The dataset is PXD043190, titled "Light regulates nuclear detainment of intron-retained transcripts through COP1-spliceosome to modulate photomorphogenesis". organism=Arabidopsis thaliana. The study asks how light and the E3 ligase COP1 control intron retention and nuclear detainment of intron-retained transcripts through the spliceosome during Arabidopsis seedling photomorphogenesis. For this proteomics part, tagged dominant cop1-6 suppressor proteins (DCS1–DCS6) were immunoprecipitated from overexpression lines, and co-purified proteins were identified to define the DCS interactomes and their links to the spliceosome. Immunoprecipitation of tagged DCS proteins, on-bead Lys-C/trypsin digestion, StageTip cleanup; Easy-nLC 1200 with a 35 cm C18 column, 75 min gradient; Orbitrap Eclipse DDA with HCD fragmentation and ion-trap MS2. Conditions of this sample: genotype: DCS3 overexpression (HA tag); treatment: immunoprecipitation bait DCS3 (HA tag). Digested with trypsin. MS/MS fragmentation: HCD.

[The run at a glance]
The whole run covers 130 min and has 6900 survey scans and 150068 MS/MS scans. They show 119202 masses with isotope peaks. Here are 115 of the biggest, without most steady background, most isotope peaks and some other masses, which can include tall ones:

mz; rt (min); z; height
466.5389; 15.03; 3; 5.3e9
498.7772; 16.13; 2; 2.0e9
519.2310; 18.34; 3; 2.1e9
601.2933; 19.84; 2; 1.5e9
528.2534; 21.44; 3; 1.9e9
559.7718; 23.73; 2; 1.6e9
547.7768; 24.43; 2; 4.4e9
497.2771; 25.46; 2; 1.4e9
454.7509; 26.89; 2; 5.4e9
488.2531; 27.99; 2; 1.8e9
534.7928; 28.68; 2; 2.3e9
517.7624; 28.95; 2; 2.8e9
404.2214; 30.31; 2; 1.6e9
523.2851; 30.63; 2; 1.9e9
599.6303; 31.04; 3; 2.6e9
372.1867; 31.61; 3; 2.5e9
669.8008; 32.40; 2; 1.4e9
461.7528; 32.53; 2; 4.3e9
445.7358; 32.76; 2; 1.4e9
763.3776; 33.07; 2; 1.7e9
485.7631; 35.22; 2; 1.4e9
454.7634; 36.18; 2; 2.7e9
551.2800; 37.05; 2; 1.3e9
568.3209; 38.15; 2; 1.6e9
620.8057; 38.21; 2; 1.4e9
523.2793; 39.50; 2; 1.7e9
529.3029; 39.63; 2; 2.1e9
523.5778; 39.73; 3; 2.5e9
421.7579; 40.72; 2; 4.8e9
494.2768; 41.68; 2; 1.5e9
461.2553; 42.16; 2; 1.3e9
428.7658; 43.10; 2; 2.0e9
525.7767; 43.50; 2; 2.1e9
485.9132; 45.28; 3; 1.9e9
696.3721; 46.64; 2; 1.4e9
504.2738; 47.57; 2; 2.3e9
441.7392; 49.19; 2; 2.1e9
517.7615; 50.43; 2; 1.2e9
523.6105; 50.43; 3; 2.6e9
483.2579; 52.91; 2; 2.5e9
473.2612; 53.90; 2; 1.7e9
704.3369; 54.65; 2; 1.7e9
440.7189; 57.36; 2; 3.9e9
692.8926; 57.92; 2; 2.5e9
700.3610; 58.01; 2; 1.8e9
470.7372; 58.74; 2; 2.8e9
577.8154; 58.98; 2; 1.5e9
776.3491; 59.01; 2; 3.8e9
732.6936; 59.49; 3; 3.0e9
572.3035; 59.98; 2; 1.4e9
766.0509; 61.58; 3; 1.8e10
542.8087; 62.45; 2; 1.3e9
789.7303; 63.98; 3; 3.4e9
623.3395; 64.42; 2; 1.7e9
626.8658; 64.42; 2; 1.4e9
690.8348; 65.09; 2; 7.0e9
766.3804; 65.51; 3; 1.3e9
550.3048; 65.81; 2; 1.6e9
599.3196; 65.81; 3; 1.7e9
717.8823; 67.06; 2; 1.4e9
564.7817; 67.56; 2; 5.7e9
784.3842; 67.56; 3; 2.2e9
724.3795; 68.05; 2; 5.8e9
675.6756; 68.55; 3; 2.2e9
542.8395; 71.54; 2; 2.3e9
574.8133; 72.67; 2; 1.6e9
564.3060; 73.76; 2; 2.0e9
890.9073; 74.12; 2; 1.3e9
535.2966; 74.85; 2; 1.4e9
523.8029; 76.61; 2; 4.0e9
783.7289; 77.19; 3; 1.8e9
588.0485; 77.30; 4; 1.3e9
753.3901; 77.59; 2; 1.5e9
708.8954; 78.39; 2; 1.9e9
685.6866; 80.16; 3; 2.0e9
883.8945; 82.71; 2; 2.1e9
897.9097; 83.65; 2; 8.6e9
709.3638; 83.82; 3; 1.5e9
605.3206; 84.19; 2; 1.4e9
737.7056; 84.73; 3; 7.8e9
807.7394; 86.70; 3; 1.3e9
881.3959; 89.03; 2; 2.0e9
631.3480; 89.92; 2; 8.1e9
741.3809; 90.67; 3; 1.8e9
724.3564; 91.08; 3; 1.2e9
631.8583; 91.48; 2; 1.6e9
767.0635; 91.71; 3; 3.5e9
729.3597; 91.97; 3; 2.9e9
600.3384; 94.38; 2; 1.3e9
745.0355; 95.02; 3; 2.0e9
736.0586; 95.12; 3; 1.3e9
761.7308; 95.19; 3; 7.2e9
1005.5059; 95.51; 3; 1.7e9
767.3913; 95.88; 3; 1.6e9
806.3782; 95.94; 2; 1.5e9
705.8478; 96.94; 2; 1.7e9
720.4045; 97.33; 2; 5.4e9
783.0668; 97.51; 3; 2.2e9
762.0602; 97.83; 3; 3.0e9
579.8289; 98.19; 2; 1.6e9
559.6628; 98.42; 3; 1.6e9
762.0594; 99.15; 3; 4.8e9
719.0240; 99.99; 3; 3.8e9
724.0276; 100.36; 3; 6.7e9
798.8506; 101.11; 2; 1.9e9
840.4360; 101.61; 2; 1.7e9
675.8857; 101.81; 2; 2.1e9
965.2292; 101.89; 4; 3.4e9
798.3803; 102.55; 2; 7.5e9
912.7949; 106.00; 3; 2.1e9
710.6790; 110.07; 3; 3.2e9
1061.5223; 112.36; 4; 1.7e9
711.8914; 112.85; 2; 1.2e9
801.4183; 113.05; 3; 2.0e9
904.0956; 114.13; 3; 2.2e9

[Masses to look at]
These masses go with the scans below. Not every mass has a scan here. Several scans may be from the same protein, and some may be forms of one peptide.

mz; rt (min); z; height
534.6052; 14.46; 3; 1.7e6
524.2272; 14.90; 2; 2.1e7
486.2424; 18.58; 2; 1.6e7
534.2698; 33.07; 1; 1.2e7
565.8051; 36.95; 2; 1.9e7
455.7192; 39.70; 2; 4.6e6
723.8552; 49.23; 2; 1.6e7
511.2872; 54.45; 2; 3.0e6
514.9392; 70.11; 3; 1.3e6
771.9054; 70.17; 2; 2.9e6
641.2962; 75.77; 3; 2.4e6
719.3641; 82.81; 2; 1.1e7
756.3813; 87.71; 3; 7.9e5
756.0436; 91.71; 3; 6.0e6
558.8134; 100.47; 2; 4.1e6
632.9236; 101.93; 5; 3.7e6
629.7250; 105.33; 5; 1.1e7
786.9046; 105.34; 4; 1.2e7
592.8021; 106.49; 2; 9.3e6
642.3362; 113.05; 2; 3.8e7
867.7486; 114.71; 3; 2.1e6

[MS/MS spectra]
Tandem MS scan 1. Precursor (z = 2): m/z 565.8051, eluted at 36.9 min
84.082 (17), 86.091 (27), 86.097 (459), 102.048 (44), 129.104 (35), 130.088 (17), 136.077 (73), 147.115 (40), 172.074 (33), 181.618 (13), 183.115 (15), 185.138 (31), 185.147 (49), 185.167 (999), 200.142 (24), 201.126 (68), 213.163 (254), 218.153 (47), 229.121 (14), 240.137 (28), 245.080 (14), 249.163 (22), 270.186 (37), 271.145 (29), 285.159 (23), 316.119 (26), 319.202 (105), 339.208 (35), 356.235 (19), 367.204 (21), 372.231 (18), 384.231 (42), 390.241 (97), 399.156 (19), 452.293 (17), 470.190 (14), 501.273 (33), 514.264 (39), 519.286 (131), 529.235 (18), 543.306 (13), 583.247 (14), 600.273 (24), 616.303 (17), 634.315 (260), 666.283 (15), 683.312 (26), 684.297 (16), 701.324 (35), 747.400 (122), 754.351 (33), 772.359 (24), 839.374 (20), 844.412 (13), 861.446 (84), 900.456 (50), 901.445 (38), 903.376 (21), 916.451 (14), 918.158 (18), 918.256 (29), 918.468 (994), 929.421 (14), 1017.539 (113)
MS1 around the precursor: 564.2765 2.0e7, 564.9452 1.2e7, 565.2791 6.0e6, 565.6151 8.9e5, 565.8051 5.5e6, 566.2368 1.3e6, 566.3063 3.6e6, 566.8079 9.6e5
Plausible peptides:
* LVGNIDEATAK, probability 0.99
Source protein: ATP synthase subunit beta, chloroplastic (atpB, P19366)
Ion assignments:
  84.082 imm K-NH3
  86.097 imm L/I
  129.104 y1-H2O
  130.088 y1-NH3
  147.115 y1
  172.074 internal GN
  185.167 a2
  200.142 y2-H2O
  201.126 y2-NH3
  213.163 b2
  218.153 y2
  229.121 internal ID
  245.080 internal DE
  270.186 b3
  271.145 internal VGN
  285.159 internal GNI
  316.119 internal DEA
  319.202 y3
  356.235 a4
  367.204 b4-NH3
  372.231 y4-H2O
  384.231 b4
  390.241 y4
  501.273 y5-H2O
  519.286 y5
  616.303 y6-H2O
  634.315 y6
  747.400 y7
  844.412 y8-NH3
  861.446 y8
  900.456 y9-H2O
  901.445 y9-NH3
  918.468 y9
  1017.539 y10

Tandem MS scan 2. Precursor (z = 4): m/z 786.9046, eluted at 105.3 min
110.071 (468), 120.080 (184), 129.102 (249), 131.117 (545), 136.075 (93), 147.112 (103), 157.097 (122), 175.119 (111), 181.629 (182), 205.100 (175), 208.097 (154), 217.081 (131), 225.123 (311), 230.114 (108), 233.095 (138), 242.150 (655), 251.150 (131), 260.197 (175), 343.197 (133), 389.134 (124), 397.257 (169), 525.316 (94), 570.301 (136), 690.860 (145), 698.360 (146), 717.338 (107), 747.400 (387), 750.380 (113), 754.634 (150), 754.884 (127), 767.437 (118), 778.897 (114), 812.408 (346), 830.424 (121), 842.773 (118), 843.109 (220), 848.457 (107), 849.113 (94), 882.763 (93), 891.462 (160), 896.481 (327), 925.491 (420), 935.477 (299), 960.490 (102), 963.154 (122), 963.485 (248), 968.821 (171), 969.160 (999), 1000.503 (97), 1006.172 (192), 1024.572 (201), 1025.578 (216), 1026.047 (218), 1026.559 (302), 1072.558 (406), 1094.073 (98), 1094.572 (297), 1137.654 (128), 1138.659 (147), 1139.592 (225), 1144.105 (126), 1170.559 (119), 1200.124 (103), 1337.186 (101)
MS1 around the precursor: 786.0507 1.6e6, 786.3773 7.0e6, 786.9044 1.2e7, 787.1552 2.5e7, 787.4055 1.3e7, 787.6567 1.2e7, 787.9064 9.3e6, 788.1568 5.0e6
Plausible peptides:
* LQTMEQQVHLQDELNEALKEEIQHLK, probability 0.90
Source protein: Probable transcription factor PosF21 (POSF21, Q04088)
Ion assignments:
  110.071 imm H
  129.102 y1-H2O
  147.112 y1
  225.123 b2-NH3
  242.150 b2
  260.197 y2
  343.197 b3
  397.257 y3
  525.316 y4
  717.338 b12-H2O^2+
  750.380 b19^3+
  767.437 y6
  896.481 y7
  960.490 y16-NH3^2+
  1024.572 y8
  1025.578 y8 iso1
  1094.073 y18^2+
  1137.654 y9
  1138.659 y9 iso1

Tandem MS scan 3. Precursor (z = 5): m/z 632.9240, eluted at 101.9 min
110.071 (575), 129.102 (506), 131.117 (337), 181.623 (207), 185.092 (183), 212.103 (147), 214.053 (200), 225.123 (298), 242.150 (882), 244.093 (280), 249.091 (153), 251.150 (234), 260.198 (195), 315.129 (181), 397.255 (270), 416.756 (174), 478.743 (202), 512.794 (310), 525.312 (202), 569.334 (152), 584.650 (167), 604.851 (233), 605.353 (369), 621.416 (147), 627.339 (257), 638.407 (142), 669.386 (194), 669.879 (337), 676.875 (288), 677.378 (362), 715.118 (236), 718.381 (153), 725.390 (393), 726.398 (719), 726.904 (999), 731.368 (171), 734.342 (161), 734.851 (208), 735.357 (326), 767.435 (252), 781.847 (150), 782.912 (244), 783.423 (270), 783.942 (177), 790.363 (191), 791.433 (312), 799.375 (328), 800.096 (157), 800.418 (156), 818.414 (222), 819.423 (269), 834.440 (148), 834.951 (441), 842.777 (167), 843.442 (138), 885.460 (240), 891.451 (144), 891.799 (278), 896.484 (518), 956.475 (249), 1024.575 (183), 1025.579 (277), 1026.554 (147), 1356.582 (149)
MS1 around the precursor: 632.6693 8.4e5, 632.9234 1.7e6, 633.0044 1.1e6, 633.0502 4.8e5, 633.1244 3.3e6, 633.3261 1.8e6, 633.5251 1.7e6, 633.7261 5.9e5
Against scan 2, the neutral mass is about 15.99 Da heavier. Recurring here: scan 2's b2, y2, y3, y4, y6, y7 and y8.
Plausible peptides:
* LQTM[Oxidation]EQQVHLQDELNEALKEEIQHLK, probability 0.99
Source protein: Probable transcription factor PosF21 (POSF21, Q04088)
Ion assignments:
  110.071 imm H
  129.102 y1-H2O
  225.123 b2-NH3
  242.150 b2
  260.198 y2
  315.129 internal NEA
  397.255 y3
  512.794 y8^2+
  525.312 y4
  569.334 y9^2+
  604.851 y10^2+
  638.407 y5
  669.386 y11^2+
  726.398 y12^2+
  726.904 y12^2+ iso1
  734.342 b12^2+
  767.435 y6
  790.363 b13-NH3^2+
  896.484 y7
  1024.575 y8

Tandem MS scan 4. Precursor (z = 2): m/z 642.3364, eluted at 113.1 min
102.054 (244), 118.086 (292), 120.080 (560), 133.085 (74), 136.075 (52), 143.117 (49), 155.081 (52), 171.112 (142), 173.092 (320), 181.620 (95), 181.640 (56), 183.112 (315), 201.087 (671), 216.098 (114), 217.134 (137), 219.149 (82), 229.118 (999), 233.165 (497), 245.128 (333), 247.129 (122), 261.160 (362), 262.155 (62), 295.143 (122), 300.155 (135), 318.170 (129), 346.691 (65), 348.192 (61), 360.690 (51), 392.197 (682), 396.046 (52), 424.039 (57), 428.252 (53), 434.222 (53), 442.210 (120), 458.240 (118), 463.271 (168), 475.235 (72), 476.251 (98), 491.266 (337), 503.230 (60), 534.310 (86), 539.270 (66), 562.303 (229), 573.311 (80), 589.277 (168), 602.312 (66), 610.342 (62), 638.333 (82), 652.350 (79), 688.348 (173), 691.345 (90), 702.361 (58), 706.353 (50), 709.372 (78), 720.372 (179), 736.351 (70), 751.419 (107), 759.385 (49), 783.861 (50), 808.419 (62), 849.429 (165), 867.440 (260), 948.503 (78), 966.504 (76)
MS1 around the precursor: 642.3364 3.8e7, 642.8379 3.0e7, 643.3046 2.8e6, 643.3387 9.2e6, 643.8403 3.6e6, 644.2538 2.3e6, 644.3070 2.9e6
Plausible peptides:
* FLSQPFFVAEV, probability 0.99
Source protein: ATP synthase subunit beta, chloroplastic (atpB, P19366)
Ion assignments:
  102.054 imm E
  118.086 y1
  120.080 imm F
  143.117 internal VA-CO
  171.112 internal VA
  173.092 internal AE-CO
  201.087 internal AE
  216.098 internal SQ
  217.134 internal PF-CO
  229.118 y2-H2O
  233.165 a2
  245.128 internal PF
  247.129 y2
  261.160 b2
  295.143 internal FF
  300.155 y3-H2O
  318.170 y3
  348.192 b3
  392.197 internal PFF
  458.240 b4-H2O
  476.251 b4
  491.266 internal PFFV
  562.303 internal PFFVA
  573.311 b5
  691.345 internal PFFVAE
  702.361 b6-H2O
  720.372 b6
  808.419 y7
  849.429 b7-H2O
  867.440 b7
  948.503 b8-H2O
  966.504 b8

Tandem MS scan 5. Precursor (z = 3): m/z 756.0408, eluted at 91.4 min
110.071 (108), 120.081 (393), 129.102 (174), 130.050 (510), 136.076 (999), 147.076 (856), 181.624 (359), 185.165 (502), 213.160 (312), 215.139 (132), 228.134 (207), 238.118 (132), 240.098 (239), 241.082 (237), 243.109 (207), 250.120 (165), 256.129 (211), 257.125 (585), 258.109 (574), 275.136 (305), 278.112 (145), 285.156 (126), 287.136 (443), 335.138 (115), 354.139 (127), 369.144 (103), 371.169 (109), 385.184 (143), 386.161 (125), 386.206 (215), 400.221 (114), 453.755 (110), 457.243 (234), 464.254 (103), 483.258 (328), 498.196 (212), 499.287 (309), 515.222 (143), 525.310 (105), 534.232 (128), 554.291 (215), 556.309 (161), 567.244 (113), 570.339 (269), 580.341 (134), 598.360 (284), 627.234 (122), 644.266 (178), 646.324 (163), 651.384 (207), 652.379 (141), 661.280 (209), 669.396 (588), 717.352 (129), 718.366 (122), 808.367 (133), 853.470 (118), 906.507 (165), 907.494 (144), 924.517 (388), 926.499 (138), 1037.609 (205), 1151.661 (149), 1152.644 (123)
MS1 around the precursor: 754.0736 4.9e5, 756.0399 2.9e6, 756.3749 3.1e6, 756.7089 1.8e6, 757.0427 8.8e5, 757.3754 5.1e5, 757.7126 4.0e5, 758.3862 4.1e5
Plausible peptides:
* VLTGQVAPSALNYGSFGSNQQQ, probability 0.99
Source protein: Probable transcription factor PosF21 (POSF21, Q04088)
Ion assignments:
  120.081 imm F
  130.050 y1-NH3
  136.076 imm Y
  147.076 y1
  185.165 a2
  213.160 b2
  215.139 internal LT
  228.134 internal QV
  238.118 internal APS-H2O
  243.109 internal NQ
  250.120 internal NY-CO
  256.129 internal APS
  257.125 y2-H2O
  258.109 y2-NH3
  275.136 y2
  278.112 internal NY
  285.156 internal GQV
  287.136 internal TGQ
  335.138 internal NYG
  371.169 internal NQQ
  385.184 y3-H2O
  386.161 y3-NH3
  386.206 internal TGQV
  400.221 internal LTGQ
  483.258 internal PSALN
  499.287 b5
  580.341 b6-H2O
  598.360 b6
  644.266 y6-NH3
  646.324 internal PSALNY
  651.384 b7-H2O
  652.379 b7-NH3
  661.280 y6
  669.396 b7
  808.367 y7
  853.470 b9
  906.507 b10-H2O
  907.494 b10-NH3
  924.517 b10
  1037.609 b11
  1151.661 b12

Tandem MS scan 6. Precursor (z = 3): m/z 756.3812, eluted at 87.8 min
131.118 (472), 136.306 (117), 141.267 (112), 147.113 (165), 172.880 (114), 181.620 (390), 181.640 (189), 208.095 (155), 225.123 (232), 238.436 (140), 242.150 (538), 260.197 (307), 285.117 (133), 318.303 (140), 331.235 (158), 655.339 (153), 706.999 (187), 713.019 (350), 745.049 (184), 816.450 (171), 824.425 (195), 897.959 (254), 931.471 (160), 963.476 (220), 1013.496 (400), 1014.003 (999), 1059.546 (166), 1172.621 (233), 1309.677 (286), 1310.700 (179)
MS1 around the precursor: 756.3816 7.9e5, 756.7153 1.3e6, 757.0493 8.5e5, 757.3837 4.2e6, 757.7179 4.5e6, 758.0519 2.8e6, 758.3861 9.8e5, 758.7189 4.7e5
Compared with scan 2, this peptide measures about 877.47 Da lighter. Shared peaks include scan 2's b2, y1 and y2. Shifted by that mass, divided by the ion's charge: that scan's y18^2+ to 655.339 (y11^2+ here).
Plausible peptides:
* LQTMEQQVHLQDELNEALK, probability 0.99
Source protein: Probable transcription factor PosF21 (POSF21, Q04088)
Ion assignments:
  147.113 y1
  225.123 b2-NH3
  242.150 b2
  260.197 y2
  331.235 y3
  655.339 y11^2+
  816.450 y7
  824.425 y14-NH3^2+
  931.471 y8
  1013.496 y17^2+
  1059.546 y9
  1172.621 y10
  1309.677 y11

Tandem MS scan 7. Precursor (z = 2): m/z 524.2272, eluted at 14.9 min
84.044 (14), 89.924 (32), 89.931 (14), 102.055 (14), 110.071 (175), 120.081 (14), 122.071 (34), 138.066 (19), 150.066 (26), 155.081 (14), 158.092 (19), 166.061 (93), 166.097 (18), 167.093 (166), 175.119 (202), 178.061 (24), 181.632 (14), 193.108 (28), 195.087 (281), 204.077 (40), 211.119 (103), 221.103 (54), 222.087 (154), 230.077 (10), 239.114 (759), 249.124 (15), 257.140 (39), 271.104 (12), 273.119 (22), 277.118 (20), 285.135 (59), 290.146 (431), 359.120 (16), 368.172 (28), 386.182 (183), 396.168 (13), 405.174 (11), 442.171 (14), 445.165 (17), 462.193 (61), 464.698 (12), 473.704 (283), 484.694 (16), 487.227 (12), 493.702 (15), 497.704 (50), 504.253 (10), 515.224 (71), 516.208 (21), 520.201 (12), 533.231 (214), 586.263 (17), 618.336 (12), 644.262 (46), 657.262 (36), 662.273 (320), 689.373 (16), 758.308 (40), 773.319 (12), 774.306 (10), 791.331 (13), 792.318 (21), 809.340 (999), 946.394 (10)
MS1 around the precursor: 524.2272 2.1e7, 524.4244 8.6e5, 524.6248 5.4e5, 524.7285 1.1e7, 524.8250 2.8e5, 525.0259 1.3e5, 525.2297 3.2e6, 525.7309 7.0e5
Plausible peptides:
* THFEAGDDR, probability 0.99
Source protein: Photosystem I reaction center subunit V, chloroplastic (PSAG, Q9S7N7)
Ion assignments:
  84.044 imm E-H2O
  102.055 imm E
  110.071 imm H
  120.081 imm F
  158.092 y1-NH3
  175.119 y1
  211.119 a2
  221.103 b2-H2O
  239.114 b2
  249.124 internal FE-CO
  257.140 internal HF-CO
  273.119 y2-NH3
  277.118 internal FE
  285.135 internal HF
  290.146 y2
  359.120 internal AGDD
  368.172 b3-H2O
  386.182 b3
  396.168 y7-H2O^2+
  405.174 y3
  445.165 y4-NH3
  462.193 y4
  464.698 y8-H2O^2+
  473.704 y8^2+
  487.227 a4
  515.224 b4
  516.208 y5-NH3
  533.231 y5
  586.263 b5
  644.262 y6-H2O
  662.273 y6
  758.308 b7
  791.331 y7-H2O
  792.318 y7-NH3
  809.340 y7
  946.394 y8

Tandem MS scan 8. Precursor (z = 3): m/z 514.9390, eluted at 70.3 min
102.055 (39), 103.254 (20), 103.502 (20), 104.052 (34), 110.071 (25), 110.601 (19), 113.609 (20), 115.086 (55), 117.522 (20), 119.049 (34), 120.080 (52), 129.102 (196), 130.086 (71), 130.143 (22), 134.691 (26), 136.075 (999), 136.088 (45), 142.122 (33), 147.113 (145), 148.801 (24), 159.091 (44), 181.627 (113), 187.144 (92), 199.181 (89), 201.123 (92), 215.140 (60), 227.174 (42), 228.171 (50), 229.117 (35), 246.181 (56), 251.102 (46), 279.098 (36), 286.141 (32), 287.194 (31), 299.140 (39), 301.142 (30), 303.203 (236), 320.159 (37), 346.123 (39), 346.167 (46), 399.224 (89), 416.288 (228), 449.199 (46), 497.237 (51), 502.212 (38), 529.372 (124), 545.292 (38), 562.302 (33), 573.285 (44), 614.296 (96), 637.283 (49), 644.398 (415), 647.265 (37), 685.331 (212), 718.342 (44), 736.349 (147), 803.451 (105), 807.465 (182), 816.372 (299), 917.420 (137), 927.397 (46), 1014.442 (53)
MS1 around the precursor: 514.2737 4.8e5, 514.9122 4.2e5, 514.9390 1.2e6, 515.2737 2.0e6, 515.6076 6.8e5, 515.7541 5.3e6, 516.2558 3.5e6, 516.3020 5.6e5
Plausible peptides:
* VKESEYYDILGVK, probability 0.99
Source protein: hypothetical protein (At4g39150, A0A384LIF6)
Ion assignments:
  102.055 imm E
  129.102 y1-H2O
  130.086 y1-NH3
  136.075 imm Y
  147.113 y1
  199.181 internal IL-CO
  201.123 internal DI-CO
  227.174 internal IL
  228.171 b2
  229.117 internal DI
  246.181 y2
  251.102 internal YD-CO
  279.098 internal YD
  303.203 y3
  346.123 internal ESE
  399.224 internal DILG
  416.288 y4
  529.372 y5
  545.292 a5
  573.285 b5
  644.398 y6
  718.342 b6-H2O
  736.349 b6
  807.465 y7
  1014.442 b8

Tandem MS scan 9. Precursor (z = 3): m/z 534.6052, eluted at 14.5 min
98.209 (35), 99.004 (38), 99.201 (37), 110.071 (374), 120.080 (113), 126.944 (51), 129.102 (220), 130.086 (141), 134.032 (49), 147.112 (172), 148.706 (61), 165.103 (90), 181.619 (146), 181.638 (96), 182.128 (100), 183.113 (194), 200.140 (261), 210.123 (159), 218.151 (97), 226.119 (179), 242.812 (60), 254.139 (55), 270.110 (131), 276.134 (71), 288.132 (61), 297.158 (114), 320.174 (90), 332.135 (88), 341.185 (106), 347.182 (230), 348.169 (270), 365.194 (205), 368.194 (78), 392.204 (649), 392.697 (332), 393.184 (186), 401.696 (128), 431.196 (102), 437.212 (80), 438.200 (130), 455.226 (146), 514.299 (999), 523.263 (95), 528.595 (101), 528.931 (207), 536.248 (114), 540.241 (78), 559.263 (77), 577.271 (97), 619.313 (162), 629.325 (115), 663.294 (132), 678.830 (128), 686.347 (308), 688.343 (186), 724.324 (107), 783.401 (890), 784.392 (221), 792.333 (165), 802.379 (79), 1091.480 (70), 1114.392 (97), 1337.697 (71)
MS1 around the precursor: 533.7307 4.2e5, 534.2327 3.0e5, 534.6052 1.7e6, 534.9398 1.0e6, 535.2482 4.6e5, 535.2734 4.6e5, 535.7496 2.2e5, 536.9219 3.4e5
Plausible peptides:
* QVHPDKNPGDPQAAK, probability 0.99
Source protein: hypothetical protein (At4g39150, A0A384LIF6)
Ion assignments:
  110.071 imm H
  129.102 y1-H2O
  130.086 y1-NH3
  147.112 y1
  200.140 a2
  210.123 b2-H2O
  218.151 y2
  226.119 internal PQ
  270.110 internal PGD
  297.158 internal PQA
  341.185 internal PDK
  347.182 b3-H2O
  348.169 b3-NH3
  365.194 b3
  368.194 internal PQAA
  392.204 y8^2+
  401.696 b7-NH3^2+
  455.226 internal PDKN
  514.299 y5
  528.931 p-NH3^3+
  536.248 b10-NH3^2+
  559.263 b5-H2O
  577.271 b5
  619.313 y12^2+
  629.325 y6
  678.830 y13-H2O^2+
  686.347 y7
  688.343 b6-NH3
  783.401 y8
  802.379 b7-NH3

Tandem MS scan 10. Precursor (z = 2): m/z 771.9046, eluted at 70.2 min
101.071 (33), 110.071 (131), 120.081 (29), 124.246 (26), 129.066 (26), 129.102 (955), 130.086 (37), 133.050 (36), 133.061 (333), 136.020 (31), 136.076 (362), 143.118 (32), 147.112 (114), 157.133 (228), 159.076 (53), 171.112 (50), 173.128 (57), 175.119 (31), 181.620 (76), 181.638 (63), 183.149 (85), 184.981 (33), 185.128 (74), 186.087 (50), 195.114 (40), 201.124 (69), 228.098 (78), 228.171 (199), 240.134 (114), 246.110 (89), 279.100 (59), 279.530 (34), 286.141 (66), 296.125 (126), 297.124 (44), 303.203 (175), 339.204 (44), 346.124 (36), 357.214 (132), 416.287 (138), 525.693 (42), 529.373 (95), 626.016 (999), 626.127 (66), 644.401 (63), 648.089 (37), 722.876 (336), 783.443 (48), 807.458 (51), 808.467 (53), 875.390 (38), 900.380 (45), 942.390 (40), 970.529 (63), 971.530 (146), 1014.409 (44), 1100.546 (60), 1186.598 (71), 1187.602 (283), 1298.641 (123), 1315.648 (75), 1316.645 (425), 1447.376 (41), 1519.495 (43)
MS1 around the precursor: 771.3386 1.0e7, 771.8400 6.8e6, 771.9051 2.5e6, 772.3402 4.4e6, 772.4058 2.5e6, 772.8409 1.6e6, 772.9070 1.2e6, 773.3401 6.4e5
Same neutral mass as scan 8, at another charge and at about the same time. Recurring here: that scan's b2, y1, y3, y4, y5, y6 and y7.
Plausible peptides:
* VKESEYYDILGVK, probability 0.99
Source protein: hypothetical protein (At4g39150, A0A384LIF6)
Ion assignments:
  129.102 y1-H2O
  130.086 y1-NH3
  136.076 imm Y
  147.112 y1
  228.171 b2
  303.203 y3
  339.204 b3-H2O
  346.124 internal ESE
  357.214 b3
  416.287 y4
  529.373 y5
  644.401 y6
  807.458 y7
  808.467 y7 iso1
  970.529 y8
  1186.598 y10
  1298.641 y11-NH3
  1315.648 y11

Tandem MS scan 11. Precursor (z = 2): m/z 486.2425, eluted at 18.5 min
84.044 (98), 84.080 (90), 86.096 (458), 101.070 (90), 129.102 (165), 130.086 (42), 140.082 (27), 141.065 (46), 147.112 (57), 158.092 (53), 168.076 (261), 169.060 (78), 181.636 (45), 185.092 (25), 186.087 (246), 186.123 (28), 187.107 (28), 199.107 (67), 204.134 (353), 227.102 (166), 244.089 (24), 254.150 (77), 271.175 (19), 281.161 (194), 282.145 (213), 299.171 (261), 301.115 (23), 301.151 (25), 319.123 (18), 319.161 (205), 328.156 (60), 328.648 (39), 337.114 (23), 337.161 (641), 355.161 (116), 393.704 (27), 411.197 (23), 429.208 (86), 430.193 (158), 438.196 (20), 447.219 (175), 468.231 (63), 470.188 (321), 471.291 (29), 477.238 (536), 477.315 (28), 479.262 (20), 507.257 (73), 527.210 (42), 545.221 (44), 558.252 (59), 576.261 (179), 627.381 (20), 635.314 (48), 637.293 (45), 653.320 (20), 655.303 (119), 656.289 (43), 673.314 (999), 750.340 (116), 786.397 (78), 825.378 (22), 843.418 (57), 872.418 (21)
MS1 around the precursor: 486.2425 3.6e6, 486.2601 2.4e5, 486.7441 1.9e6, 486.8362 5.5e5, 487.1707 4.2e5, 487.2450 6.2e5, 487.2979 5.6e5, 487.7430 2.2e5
Plausible peptides:
* QGLPEQN[Deamidated]GK, probability 0.99
Source protein: Photosystem I reaction center subunit V, chloroplastic (PSAG, Q9S7N7)
Ion assignments:
  84.044 imm E-H2O
  84.080 imm K-NH3
  86.096 imm L/I
  101.070 a1
  129.102 y1-H2O
  130.086 y1-NH3
  147.112 y1
  158.092 a2
  168.076 b2-H2O
  169.060 b2-NH3
  186.087 b2
  186.123 y2-H2O
  187.107 y2-NH3
  199.107 internal PE-CO
  204.134 y2
  227.102 internal PE
  271.175 a3
  281.161 b3-H2O
  282.145 b3-NH3
  299.171 b3
  301.115 internal QN[Deamidated]G
  301.151 y3-H2O
  319.161 y3
  328.156 y6-H2O^2+
  328.648 y6-NH3^2+
  337.161 y6^2+
  355.161 internal PEQ
  393.704 y7^2+
  429.208 y4-H2O
  430.193 y4-NH3
  447.219 y4
  470.188 internal PEQN[Deamidated]
  477.238 p-H2O^2+
  507.257 b5-H2O
  527.210 internal PEQN[Deamidated]G
  558.252 y5-H2O
  576.261 y5
  635.314 b6-H2O
  653.320 b6
  655.303 y6-H2O
  656.289 y6-NH3
  673.314 y6
  750.340 b7-H2O
  786.397 y7
  825.378 b8
  843.418 y8

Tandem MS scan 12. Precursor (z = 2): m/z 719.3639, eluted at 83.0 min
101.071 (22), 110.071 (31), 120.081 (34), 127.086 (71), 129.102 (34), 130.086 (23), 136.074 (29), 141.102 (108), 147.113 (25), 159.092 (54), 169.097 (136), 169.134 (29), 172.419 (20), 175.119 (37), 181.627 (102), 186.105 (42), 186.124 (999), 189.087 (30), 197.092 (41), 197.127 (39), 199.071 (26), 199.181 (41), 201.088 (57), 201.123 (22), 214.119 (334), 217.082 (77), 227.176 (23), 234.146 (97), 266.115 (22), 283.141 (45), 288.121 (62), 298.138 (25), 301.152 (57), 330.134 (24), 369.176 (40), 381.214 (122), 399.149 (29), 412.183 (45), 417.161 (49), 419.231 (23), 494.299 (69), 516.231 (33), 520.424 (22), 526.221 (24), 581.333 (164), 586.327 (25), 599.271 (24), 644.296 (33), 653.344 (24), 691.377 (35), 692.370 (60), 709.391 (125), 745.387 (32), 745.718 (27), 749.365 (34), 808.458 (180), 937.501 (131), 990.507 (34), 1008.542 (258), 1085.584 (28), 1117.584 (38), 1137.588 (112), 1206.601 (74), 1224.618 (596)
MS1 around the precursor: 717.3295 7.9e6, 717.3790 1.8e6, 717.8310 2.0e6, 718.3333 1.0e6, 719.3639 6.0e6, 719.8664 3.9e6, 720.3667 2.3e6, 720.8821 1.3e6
Plausible peptides:
* NVSEAEVQSLFSK, probability 0.99
Source protein: RNA-binding protein BRN1 (BRN1, Q8LFS6)
Ion assignments:
  101.071 imm Q
  120.081 imm F
  129.102 y1-H2O
  130.086 y1-NH3
  147.113 y1
  186.124 a2
  189.087 internal SE-CO
  197.092 b2-NH3
  199.071 internal SE-H2O
  201.088 internal EA
  201.123 internal SL
  214.119 b2
  217.082 internal SE
  234.146 y2
  283.141 b3-H2O
  288.121 internal SEA
  301.152 b3
  330.134 internal EAE
  381.214 y3
  412.183 b4-H2O
  417.161 internal SEAE
  494.299 y4
  581.333 y5
  653.344 y12-H2O^2+
  691.377 y6-H2O
  692.370 y6-NH3
  709.391 y6
  808.458 y7
  937.501 y8
  1008.542 y9
  1137.588 y10
  1206.601 y11-H2O
  1224.618 y11

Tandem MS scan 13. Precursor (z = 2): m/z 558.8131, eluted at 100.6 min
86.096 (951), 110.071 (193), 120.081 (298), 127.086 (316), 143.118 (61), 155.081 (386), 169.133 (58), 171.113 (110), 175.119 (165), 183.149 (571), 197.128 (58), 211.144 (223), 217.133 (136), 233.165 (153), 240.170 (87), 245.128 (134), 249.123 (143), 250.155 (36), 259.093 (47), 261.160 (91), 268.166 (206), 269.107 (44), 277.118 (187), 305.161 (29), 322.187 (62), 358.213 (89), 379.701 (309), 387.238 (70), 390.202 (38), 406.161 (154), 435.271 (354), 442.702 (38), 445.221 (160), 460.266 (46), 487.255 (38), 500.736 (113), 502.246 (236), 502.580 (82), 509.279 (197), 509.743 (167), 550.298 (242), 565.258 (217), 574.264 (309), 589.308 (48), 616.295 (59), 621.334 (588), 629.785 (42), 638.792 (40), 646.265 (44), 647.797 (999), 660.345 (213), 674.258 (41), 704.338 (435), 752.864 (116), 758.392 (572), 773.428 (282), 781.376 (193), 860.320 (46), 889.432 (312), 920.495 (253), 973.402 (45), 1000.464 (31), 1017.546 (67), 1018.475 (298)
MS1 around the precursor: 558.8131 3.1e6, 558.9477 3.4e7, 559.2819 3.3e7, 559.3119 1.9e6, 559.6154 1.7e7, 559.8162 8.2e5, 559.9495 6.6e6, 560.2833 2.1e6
Plausible peptides:
* VPFLAEWVR, probability 0.99
Source protein: hypothetical protein (At4g39150, A0A384LIF6)
Ion assignments:
  86.096 imm L/I
  120.081 imm F
  169.133 a2
  175.119 y1
  197.128 b2
  358.213 internal PFL
  460.266 y3
  509.279 y8^2+
  550.298 p-NH3^2+
  589.308 y4
  660.345 y5
  773.428 y6
  920.495 y7
  1017.546 y8

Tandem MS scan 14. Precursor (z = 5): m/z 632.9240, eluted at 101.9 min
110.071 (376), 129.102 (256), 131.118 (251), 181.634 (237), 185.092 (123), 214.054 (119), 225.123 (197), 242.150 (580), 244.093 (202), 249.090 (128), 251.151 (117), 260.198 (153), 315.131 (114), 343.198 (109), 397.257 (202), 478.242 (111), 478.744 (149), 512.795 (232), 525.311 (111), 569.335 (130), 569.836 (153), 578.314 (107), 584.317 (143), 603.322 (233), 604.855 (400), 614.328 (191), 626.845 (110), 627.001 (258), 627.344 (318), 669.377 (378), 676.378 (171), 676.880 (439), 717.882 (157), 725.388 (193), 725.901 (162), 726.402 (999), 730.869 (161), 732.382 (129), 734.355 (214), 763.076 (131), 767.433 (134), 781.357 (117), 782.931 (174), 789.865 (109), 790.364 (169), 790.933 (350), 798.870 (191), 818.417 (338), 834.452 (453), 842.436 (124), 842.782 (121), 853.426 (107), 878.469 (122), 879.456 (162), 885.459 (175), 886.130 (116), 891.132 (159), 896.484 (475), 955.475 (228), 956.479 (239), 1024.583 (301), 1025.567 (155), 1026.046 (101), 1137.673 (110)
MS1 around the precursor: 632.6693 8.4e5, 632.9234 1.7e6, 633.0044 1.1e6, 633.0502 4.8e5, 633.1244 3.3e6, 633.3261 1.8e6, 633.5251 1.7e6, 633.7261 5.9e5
The same precursor as scan 3 and at about the same time. Recurring here: scan 3's y6, y7, y8, y8^2+, y9^2+, y10^2+, y11^2+ and y12^2+.
Plausible peptides:
* LQTM[Oxidation]EQQVHLQDELNEALKEEIQHLK, probability 0.99
Source protein: Probable transcription factor PosF21 (POSF21, Q04088)
Ion assignments:
  110.071 imm H
  129.102 y1-H2O
  225.123 b2-NH3
  242.150 b2
  244.093 internal QD
  249.090 internal TM[Oxidation]
  251.151 internal HL
  260.198 y2
  315.131 internal NEA
  343.198 b3
  397.257 y3
  512.795 y8^2+
  525.311 y4
  569.335 y9^2+
  569.836 y9^2+ iso1
  604.855 y10^2+
  669.377 y11^2+
  717.882 y12-NH3^2+
  726.402 y12^2+
  734.355 b12^2+
  767.433 y6
  782.931 y13^2+
  789.865 b13-H2O^2+
  790.364 b13-NH3^2+
  798.870 b13^2+
  878.469 y7-H2O
  879.456 y7-NH3
  891.132 y22^3+
  896.484 y7
  1024.583 y8
  1137.673 y9

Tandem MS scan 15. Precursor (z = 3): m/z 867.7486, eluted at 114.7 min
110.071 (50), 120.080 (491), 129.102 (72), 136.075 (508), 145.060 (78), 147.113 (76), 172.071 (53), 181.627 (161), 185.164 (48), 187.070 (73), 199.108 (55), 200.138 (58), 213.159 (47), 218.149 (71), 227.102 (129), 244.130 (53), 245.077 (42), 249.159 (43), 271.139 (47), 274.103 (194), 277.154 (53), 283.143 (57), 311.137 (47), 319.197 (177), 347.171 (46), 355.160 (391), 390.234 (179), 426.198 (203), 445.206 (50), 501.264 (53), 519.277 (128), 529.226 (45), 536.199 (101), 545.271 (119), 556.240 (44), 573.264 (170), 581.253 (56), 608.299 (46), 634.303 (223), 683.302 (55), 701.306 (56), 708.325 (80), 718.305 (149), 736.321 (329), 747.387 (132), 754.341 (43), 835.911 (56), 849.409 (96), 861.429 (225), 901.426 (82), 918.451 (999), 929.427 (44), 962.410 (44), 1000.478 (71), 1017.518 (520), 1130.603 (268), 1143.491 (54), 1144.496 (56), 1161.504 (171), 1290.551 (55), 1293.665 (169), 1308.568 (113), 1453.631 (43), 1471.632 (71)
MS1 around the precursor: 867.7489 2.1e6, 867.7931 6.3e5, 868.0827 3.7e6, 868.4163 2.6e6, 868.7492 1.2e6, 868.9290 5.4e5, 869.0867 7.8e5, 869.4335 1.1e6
Compared with scan 1, the neutral mass is about 1470.63 Da heavier. Recurring here: that scan's y3, y4, y5, y6, y7, y8, y9 and y10.
Plausible peptides:
* SGEFDSLPEQAFYLVGNIDEATAK, probability 0.99
Source protein: ATP synthase subunit beta, chloroplastic (atpB, P19366)
Ion assignments:
  120.080 imm F
  129.102 y1-H2O
  136.075 imm Y
  145.060 b2
  147.113 y1
  172.071 internal GN
  185.164 internal LV-CO
  187.070 internal GE
  199.108 internal PE-CO
  200.138 y2-H2O
  213.159 internal LV
  218.149 y2
  227.102 internal PE
  244.130 internal ATA
  245.077 internal DE
  249.159 internal YL-CO
  271.139 internal VGN
  274.103 b3
  277.154 internal YL
  283.143 internal FY-CO
  311.137 internal FY
  319.197 y3
  347.171 internal QAF
  355.160 internal PEQ
  390.234 y4
  426.198 internal PEQA
  501.264 y5-H2O
  519.277 y5
  536.199 b5
  573.264 internal PEQAF
  634.303 y6
  718.305 b7-H2O
  736.321 b7
  747.387 y7
  861.429 y8
  901.426 y9-NH3
  918.451 y9
  962.410 b9
  1017.518 y10
  1130.603 y11
  1143.491 b11-H2O
  1144.496 b11-H2O iso1
  1161.504 b11
  1290.551 b12-H2O
  1293.665 y12
  1308.568 b12
  1453.631 b13-H2O
  1471.632 b13

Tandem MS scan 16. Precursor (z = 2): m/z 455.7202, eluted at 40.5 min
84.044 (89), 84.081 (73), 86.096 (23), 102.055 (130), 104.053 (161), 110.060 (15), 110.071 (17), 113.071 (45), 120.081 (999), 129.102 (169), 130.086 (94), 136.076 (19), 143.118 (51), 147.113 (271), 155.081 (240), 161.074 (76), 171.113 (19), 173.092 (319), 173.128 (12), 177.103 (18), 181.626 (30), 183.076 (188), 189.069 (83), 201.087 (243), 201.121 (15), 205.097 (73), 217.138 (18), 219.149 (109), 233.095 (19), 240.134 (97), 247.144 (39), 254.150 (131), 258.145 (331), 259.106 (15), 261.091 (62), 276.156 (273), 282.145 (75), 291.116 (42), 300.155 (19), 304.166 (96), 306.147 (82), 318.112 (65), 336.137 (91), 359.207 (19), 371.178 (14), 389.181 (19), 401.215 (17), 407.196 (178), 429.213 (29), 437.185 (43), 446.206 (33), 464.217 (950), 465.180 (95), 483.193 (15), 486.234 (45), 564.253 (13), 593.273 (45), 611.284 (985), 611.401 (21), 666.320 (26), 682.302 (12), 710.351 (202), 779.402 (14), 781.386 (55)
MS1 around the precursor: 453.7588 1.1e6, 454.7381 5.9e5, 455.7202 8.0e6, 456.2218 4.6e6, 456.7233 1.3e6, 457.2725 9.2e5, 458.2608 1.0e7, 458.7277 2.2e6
Plausible peptides:
* EAVFGMEK, probability 0.99
Source protein: Chaperone protein dnaJ A6, chloroplastic (DJA6, Q9SJZ7)
Ion assignments:
  84.044 imm E-H2O
  84.081 imm K-NH3
  102.055 a1
  104.053 imm M
  120.081 imm F
  129.102 y1-H2O
  130.086 y1-NH3
  143.118 internal AV-CO
  147.113 y1
  161.074 internal GM-CO
  171.113 internal AV
  173.092 a2
  177.103 internal FG-CO
  183.076 b2-H2O
  189.069 internal GM
  201.087 b2
  205.097 internal FG
  219.149 internal VF-CO
  233.095 internal ME-CO
  247.144 internal VF
  258.145 y2-H2O
  261.091 internal ME
  276.156 y2
  282.145 b3-H2O
  300.155 b3
  304.166 internal VFG
  306.147 y5^2+
  318.112 internal GME
  336.137 internal FGM
  389.181 y3-H2O
  407.196 y3
  429.213 b4-H2O
  446.206 y4-H2O
  464.217 y4
  465.180 internal FGME
  486.234 b5-H2O
  593.273 y5-H2O
  611.284 y5
  710.351 y6
  781.386 y7

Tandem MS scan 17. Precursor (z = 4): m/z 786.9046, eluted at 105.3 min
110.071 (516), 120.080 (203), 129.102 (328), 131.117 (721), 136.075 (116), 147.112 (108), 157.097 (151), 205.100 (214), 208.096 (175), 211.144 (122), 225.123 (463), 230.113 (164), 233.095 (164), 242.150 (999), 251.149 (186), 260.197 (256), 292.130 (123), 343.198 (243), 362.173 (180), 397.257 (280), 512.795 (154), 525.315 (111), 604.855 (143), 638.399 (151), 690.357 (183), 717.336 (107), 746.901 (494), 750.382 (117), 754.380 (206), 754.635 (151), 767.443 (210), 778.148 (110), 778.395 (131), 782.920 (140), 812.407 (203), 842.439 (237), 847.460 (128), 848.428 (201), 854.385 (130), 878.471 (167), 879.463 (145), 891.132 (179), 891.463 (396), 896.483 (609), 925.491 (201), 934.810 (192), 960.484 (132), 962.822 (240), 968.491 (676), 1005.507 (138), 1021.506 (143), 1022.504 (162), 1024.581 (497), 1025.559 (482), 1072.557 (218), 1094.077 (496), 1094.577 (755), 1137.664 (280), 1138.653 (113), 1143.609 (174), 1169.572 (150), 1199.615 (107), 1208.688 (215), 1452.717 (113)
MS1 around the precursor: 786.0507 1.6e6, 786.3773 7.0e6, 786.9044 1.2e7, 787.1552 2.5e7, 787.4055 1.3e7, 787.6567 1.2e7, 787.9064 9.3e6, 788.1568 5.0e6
The same precursor as scan 2 and at about the same time. Shared peaks include that scan's y2, y3, y4, y6, y7, y8, y9 and y18^2+.
Plausible peptides:
* LQTMEQQVHLQDELNEALKEEIQHLK, probability 0.99
Source protein: Probable transcription factor PosF21 (POSF21, Q04088)
Ion assignments:
  110.071 imm H
  129.102 y1-H2O
  147.112 y1
  205.100 internal TM-CO
  225.123 b2-NH3
  230.113 internal QT
  233.095 internal TM
  242.150 b2
  251.149 internal HL
  260.197 y2
  343.198 b3
  397.257 y3
  512.795 y8^2+
  525.315 y4
  604.855 y10^2+
  638.399 y5
  750.382 b19^3+
  767.443 y6
  847.460 y14^2+
  878.471 y7-H2O
  879.463 y7-NH3
  891.132 y22^3+
  891.463 y22^3+ iso1
  896.483 y7
  934.810 y23^3+
  960.484 y16-NH3^2+
  968.491 y24^3+
  1024.581 y8
  1094.077 y18^2+
  1094.577 y18^2+ iso1
  1137.664 y9
  1143.609 y19^2+

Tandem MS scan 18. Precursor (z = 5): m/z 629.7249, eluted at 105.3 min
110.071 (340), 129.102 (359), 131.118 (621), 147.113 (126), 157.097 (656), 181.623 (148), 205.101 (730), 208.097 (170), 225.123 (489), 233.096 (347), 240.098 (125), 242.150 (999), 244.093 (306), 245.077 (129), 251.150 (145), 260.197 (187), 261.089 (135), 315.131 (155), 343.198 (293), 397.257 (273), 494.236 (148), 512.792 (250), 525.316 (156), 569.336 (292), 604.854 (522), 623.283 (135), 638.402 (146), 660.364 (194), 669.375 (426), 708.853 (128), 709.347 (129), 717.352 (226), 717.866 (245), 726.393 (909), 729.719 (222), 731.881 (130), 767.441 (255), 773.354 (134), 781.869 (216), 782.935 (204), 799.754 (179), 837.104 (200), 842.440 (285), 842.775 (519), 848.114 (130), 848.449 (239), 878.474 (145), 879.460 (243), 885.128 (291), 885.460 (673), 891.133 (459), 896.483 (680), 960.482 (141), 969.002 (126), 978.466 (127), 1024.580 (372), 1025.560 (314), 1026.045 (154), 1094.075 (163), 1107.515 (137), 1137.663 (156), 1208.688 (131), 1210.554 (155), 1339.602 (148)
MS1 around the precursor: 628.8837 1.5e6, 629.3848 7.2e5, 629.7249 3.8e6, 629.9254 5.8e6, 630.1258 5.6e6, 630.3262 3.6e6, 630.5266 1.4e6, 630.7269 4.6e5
The same neutral mass as scan 2, in a different charge state and at about the same time. Recurring here: that scan's y2, y3, y4, y6, y7, y8, y9 and y18^2+.
Plausible peptides:
* LQTMEQQVHLQDELNEALKEEIQHLK, probability 0.99
Source protein: Probable transcription factor PosF21 (POSF21, Q04088)
Ion assignments:
  110.071 imm H
  129.102 y1-H2O
  147.113 y1
  205.101 internal TM-CO
  225.123 b2-NH3
  233.096 internal TM
  242.150 b2
  244.093 internal QD
  245.077 internal DE
  251.150 internal HL
  260.197 y2
  261.089 internal ME
  315.131 internal NEA
  343.198 b3
  397.257 y3
  494.236 internal HLQD
  512.792 y8^2+
  525.316 y4
  569.336 y9^2+
  604.854 y10^2+
  638.402 y5
  660.364 y11-H2O^2+
  669.375 y11^2+
  717.352 b12-H2O^2+
  726.393 y12^2+
  729.719 y18^3+
  767.441 y6
  781.869 b13-H2O^2+
  782.935 y13^2+
  848.114 y21^3+
  848.449 y21^3+ iso1
  878.474 y7-H2O
  879.460 y7-NH3
  891.133 y22^3+
  896.483 y7
  960.482 y16-NH3^2+
  969.002 y16^2+
  1024.580 y8
  1094.075 y18^2+
  1137.663 y9

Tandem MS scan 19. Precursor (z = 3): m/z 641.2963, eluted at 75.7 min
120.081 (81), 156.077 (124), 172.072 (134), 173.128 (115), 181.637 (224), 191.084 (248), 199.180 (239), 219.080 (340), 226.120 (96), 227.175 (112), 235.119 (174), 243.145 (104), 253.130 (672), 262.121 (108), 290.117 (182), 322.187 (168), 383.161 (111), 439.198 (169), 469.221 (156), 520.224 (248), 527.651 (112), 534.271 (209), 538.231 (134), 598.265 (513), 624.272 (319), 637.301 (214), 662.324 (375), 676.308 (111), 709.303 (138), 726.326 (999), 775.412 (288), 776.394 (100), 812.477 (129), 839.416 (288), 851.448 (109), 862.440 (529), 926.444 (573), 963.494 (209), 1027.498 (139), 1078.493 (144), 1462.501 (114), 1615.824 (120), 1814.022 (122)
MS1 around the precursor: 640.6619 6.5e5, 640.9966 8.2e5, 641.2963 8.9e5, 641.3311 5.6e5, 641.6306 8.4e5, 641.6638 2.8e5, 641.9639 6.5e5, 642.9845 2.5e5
Plausible peptides:
* MASTFVGNSTSIQEM[Oxidation]FR, probability 0.98
Source protein: Tubulin beta-1 chain (TUBB1, P12411)
Ion assignments:
  120.081 imm F
  172.072 internal GN
  235.119 y3^2+
  262.121 a3
  290.117 b3
  322.187 y2
  469.221 y3
  520.224 b5-H2O
  534.271 y4-CH4SO
  538.231 b5
  598.265 y4
  637.301 b6
  662.324 y5-CH4SO
  676.308 b7-H2O
  709.303 y5-NH3
  726.326 y5
  775.412 y6-CH4SO
  839.416 y6
  862.440 y7-CH4SO
  926.444 y7
  963.494 y8-CH4SO
  1027.498 y8

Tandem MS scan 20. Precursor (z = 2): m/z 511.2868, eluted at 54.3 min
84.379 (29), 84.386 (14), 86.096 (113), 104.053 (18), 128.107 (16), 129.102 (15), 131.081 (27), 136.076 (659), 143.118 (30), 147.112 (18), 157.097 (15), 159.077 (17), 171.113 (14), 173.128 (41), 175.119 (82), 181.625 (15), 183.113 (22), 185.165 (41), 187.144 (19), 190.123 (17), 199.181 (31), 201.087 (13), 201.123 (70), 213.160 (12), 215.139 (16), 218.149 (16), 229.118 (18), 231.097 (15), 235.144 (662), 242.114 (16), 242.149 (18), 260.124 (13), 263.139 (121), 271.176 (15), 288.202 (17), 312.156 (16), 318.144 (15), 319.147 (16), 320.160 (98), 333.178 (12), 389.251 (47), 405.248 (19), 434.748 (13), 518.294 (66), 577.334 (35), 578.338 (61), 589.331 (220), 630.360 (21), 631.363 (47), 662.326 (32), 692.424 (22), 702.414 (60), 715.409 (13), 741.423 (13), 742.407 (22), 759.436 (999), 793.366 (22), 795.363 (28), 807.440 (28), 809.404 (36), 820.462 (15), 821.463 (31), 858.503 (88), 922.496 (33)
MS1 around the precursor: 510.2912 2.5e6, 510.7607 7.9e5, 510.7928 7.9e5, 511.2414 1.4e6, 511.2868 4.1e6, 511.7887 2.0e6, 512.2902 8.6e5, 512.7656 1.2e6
Plausible peptides:
* YVGLAETIR, probability 0.99
Source protein: ATP synthase subunit beta, chloroplastic (atpB, P19366)
Ion assignments:
  86.096 imm L/I
  129.102 internal VG-CO
  136.076 imm Y
  143.118 internal GL-CO
  157.097 internal VG
  171.113 internal GL
  175.119 y1
  187.144 internal TI-CO
  201.087 internal AE
  215.139 internal TI
  231.097 internal ET
  235.144 a2
  242.149 internal GLA
  263.139 b2
  271.176 y2-NH3
  288.202 y2
  320.160 b3
  389.251 y3
  518.294 y4
  589.331 y5
  702.414 y6
  741.423 y7-H2O
  742.407 y7-NH3
  759.436 y7
  858.503 y8

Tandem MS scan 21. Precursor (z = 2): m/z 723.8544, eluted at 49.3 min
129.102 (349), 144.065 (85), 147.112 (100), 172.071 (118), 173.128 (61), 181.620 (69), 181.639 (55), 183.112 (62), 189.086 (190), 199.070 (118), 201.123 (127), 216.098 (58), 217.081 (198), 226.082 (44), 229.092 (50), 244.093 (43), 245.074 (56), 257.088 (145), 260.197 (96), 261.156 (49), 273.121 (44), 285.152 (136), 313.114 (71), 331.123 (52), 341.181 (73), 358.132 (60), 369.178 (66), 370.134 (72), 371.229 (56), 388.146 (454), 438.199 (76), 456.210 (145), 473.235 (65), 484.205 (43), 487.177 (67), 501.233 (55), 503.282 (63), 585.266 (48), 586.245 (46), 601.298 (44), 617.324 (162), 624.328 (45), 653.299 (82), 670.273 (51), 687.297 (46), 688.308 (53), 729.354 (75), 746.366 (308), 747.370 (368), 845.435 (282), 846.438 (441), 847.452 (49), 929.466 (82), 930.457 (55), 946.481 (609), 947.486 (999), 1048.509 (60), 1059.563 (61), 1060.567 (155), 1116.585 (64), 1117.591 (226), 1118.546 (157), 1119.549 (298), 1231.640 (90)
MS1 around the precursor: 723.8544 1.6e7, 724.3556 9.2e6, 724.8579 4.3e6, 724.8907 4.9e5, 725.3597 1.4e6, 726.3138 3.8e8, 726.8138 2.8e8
Plausible peptides:
* DTNGLTVENNELK, probability 0.99
Source protein: Probable transcription factor PosF21 (POSF21, Q04088)
Ion assignments:
  129.102 y1-H2O
  147.112 y1
  189.086 a2
  199.070 b2-H2O
  217.081 b2
  260.197 y2
  273.121 internal TNG
  313.114 b3-H2O
  331.123 b3
  358.132 internal ENN
  370.134 b4-H2O
  371.229 y3-H2O
  388.146 b4
  473.235 a5
  484.205 b5-NH3
  487.177 internal ENNE
  501.233 b5
  503.282 y4
  617.324 y5
  746.366 y6
  845.435 y7
  929.466 y8-NH3
  946.481 y8
  1059.563 y9
  1116.585 y10

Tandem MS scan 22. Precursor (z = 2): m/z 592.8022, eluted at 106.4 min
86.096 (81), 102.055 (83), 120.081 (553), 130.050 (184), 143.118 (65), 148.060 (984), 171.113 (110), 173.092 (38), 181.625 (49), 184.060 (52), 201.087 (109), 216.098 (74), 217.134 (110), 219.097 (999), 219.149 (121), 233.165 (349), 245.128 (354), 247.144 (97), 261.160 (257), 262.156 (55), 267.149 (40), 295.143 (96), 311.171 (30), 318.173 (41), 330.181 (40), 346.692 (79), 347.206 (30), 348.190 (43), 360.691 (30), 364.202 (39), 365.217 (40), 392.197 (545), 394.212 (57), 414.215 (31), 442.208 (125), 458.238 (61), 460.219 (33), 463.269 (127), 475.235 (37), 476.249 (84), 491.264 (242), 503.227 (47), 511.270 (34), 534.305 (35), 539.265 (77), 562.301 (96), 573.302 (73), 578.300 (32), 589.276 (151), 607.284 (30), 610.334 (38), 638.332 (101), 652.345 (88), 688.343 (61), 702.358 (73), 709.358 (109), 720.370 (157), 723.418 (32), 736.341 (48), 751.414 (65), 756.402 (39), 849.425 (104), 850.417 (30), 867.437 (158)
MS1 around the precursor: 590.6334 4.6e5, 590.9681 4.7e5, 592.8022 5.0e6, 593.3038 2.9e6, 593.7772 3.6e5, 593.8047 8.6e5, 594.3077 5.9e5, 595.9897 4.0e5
Relative to scan 4, the neutral mass is about 99.07 Da lighter. Recurring here: scan 4's b2, b3, b4, b5, b6 and b7. Moved by the same mass: scan 4's y2 to 148.060 (y1 here), y3 to 219.097 (y2 here), y7 to 709.358 (y6 here).
Plausible peptides:
* FLSQPFFVAE, probability 0.99
Source protein: ATP synthase subunit beta, chloroplastic (atpB, P19366)
Ion assignments:
  86.096 imm L/I
  102.055 imm E
  120.081 imm F
  130.050 y1-H2O
  143.118 internal VA-CO
  148.060 y1
  171.113 internal VA
  201.087 y2-H2O
  216.098 internal SQ
  217.134 internal PF-CO
  219.097 y2
  219.149 internal FV-CO
  233.165 a2
  245.128 internal PF
  247.144 internal FV
  261.160 b2
  267.149 internal FF-CO
  295.143 internal FF
  330.181 b3-H2O
  348.190 b3
  392.197 internal PFF
  394.212 internal FFV
  458.238 b4-H2O
  460.219 internal SQPF
  476.249 b4
  491.264 internal PFFV
  562.301 internal PFFVA
  573.302 b5
  702.358 b6-H2O
  709.358 y6
  720.370 b6
  849.425 b7-H2O
  850.417 b7-NH3
  867.437 b7

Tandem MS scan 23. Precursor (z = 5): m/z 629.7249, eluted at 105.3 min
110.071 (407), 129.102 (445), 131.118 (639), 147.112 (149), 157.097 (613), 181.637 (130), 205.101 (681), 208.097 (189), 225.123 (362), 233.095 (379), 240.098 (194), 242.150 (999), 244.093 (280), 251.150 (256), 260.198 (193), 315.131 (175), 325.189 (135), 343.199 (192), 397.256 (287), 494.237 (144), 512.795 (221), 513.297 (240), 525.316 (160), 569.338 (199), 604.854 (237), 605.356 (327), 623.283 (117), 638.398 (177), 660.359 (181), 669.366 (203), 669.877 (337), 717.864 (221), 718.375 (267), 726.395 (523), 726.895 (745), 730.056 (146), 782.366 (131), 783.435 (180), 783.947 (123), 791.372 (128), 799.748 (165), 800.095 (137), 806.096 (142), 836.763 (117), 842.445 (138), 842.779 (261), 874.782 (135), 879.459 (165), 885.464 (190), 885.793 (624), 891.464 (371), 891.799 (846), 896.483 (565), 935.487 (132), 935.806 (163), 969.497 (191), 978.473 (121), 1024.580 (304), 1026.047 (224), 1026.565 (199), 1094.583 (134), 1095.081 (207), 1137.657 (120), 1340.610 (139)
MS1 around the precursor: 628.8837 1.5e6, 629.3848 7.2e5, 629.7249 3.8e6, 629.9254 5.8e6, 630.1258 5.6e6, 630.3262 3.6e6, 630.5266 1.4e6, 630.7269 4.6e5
The same precursor as scan 18 and at about the same time. The peaks in common include scan 18's y7, y8, y8^2+, y9, y9^2+, y10^2+, y11^2+ and y12^2+.
Plausible peptides:
* LQTMEQQVHLQDELNEALKEEIQHLK, probability 0.99
Source protein: Probable transcription factor PosF21 (POSF21, Q04088)
Ion assignments:
  110.071 imm H
  129.102 y1-H2O
  147.112 y1
  225.123 b2-NH3
  242.150 b2
  260.198 y2
  315.131 internal NEA
  325.189 b3-H2O
  343.199 b3
  397.256 y3
  494.237 internal HLQD
  512.795 y8^2+
  513.297 y8^2+ iso1
  525.316 y4
  569.338 y9^2+
  604.854 y10^2+
  605.356 y10^2+ iso1
  638.398 y5
  669.366 y11^2+
  726.395 y12^2+
  726.895 y12^2+ iso1
  782.366 b13-NH3^2+
  879.459 y7-NH3
  896.483 y7
  1024.580 y8
  1137.657 y9

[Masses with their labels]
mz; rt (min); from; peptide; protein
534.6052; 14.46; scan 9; QVHPDKNPGDPQAAK; hypothetical protein (A0A384LIF6)
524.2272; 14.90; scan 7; THFEAGDDR; PSAG
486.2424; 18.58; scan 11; QGLPEQN[Deamidated]GK; PSAG
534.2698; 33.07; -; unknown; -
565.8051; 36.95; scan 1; LVGNIDEATAK; atpB
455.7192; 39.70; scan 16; EAVFGMEK; DJA6
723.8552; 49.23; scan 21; DTNGLTVENNELK; POSF21
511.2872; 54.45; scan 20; YVGLAETIR; atpB
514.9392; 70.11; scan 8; VKESEYYDILGVK; hypothetical protein (A0A384LIF6)
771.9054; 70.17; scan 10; VKESEYYDILGVK; hypothetical protein (A0A384LIF6)
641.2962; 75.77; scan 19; MASTFVGNSTSIQEM[Oxidation]FR; TUBB1
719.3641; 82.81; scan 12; NVSEAEVQSLFSK; BRN1
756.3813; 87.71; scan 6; LQTMEQQVHLQDELNEALK; POSF21
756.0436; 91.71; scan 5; VLTGQVAPSALNYGSFGSNQQQ; POSF21
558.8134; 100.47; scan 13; VPFLAEWVR; hypothetical protein (A0A384LIF6)
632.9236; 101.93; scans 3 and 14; LQTM[Oxidation]EQQVHLQDELNEALKEEIQHLK; POSF21
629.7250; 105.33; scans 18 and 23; LQTMEQQVHLQDELNEALKEEIQHLK; POSF21
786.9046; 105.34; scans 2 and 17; LQTMEQQVHLQDELNEALKEEIQHLK; POSF21
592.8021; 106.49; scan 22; FLSQPFFVAE; atpB
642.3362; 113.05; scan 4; FLSQPFFVAEV; atpB
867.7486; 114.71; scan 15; SGEFDSLPEQAFYLVGNIDEATAK; atpB

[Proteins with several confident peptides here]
- Scans 1, 4, 15, 20 and 22: 5 peptides of ATP synthase subunit beta, chloroplastic (atpB, P19366). These scans cover residues 430-440, 448-456 and 463-486 of its 498 residues.
- Scans 2, 3, 5, 6, 14, 17, 18, 21 and 23: 4 peptides of Probable transcription factor PosF21 (POSF21, Q04088). These scans cover residues 253-265 and 268-315 of its 398 residues.
- Scans 7 and 11: 2 peptides of Photosystem I reaction center subunit V, chloroplastic (PSAG, Q9S7N7). These scans cover residues 94-111 of its 160 residues.
- Scans 8, 9, 10 and 13: 3 peptides of hypothetical protein (At4g39150, A0A384LIF6). These scans cover residues 2-14, 32-46 and 206-214 of its 345 residues.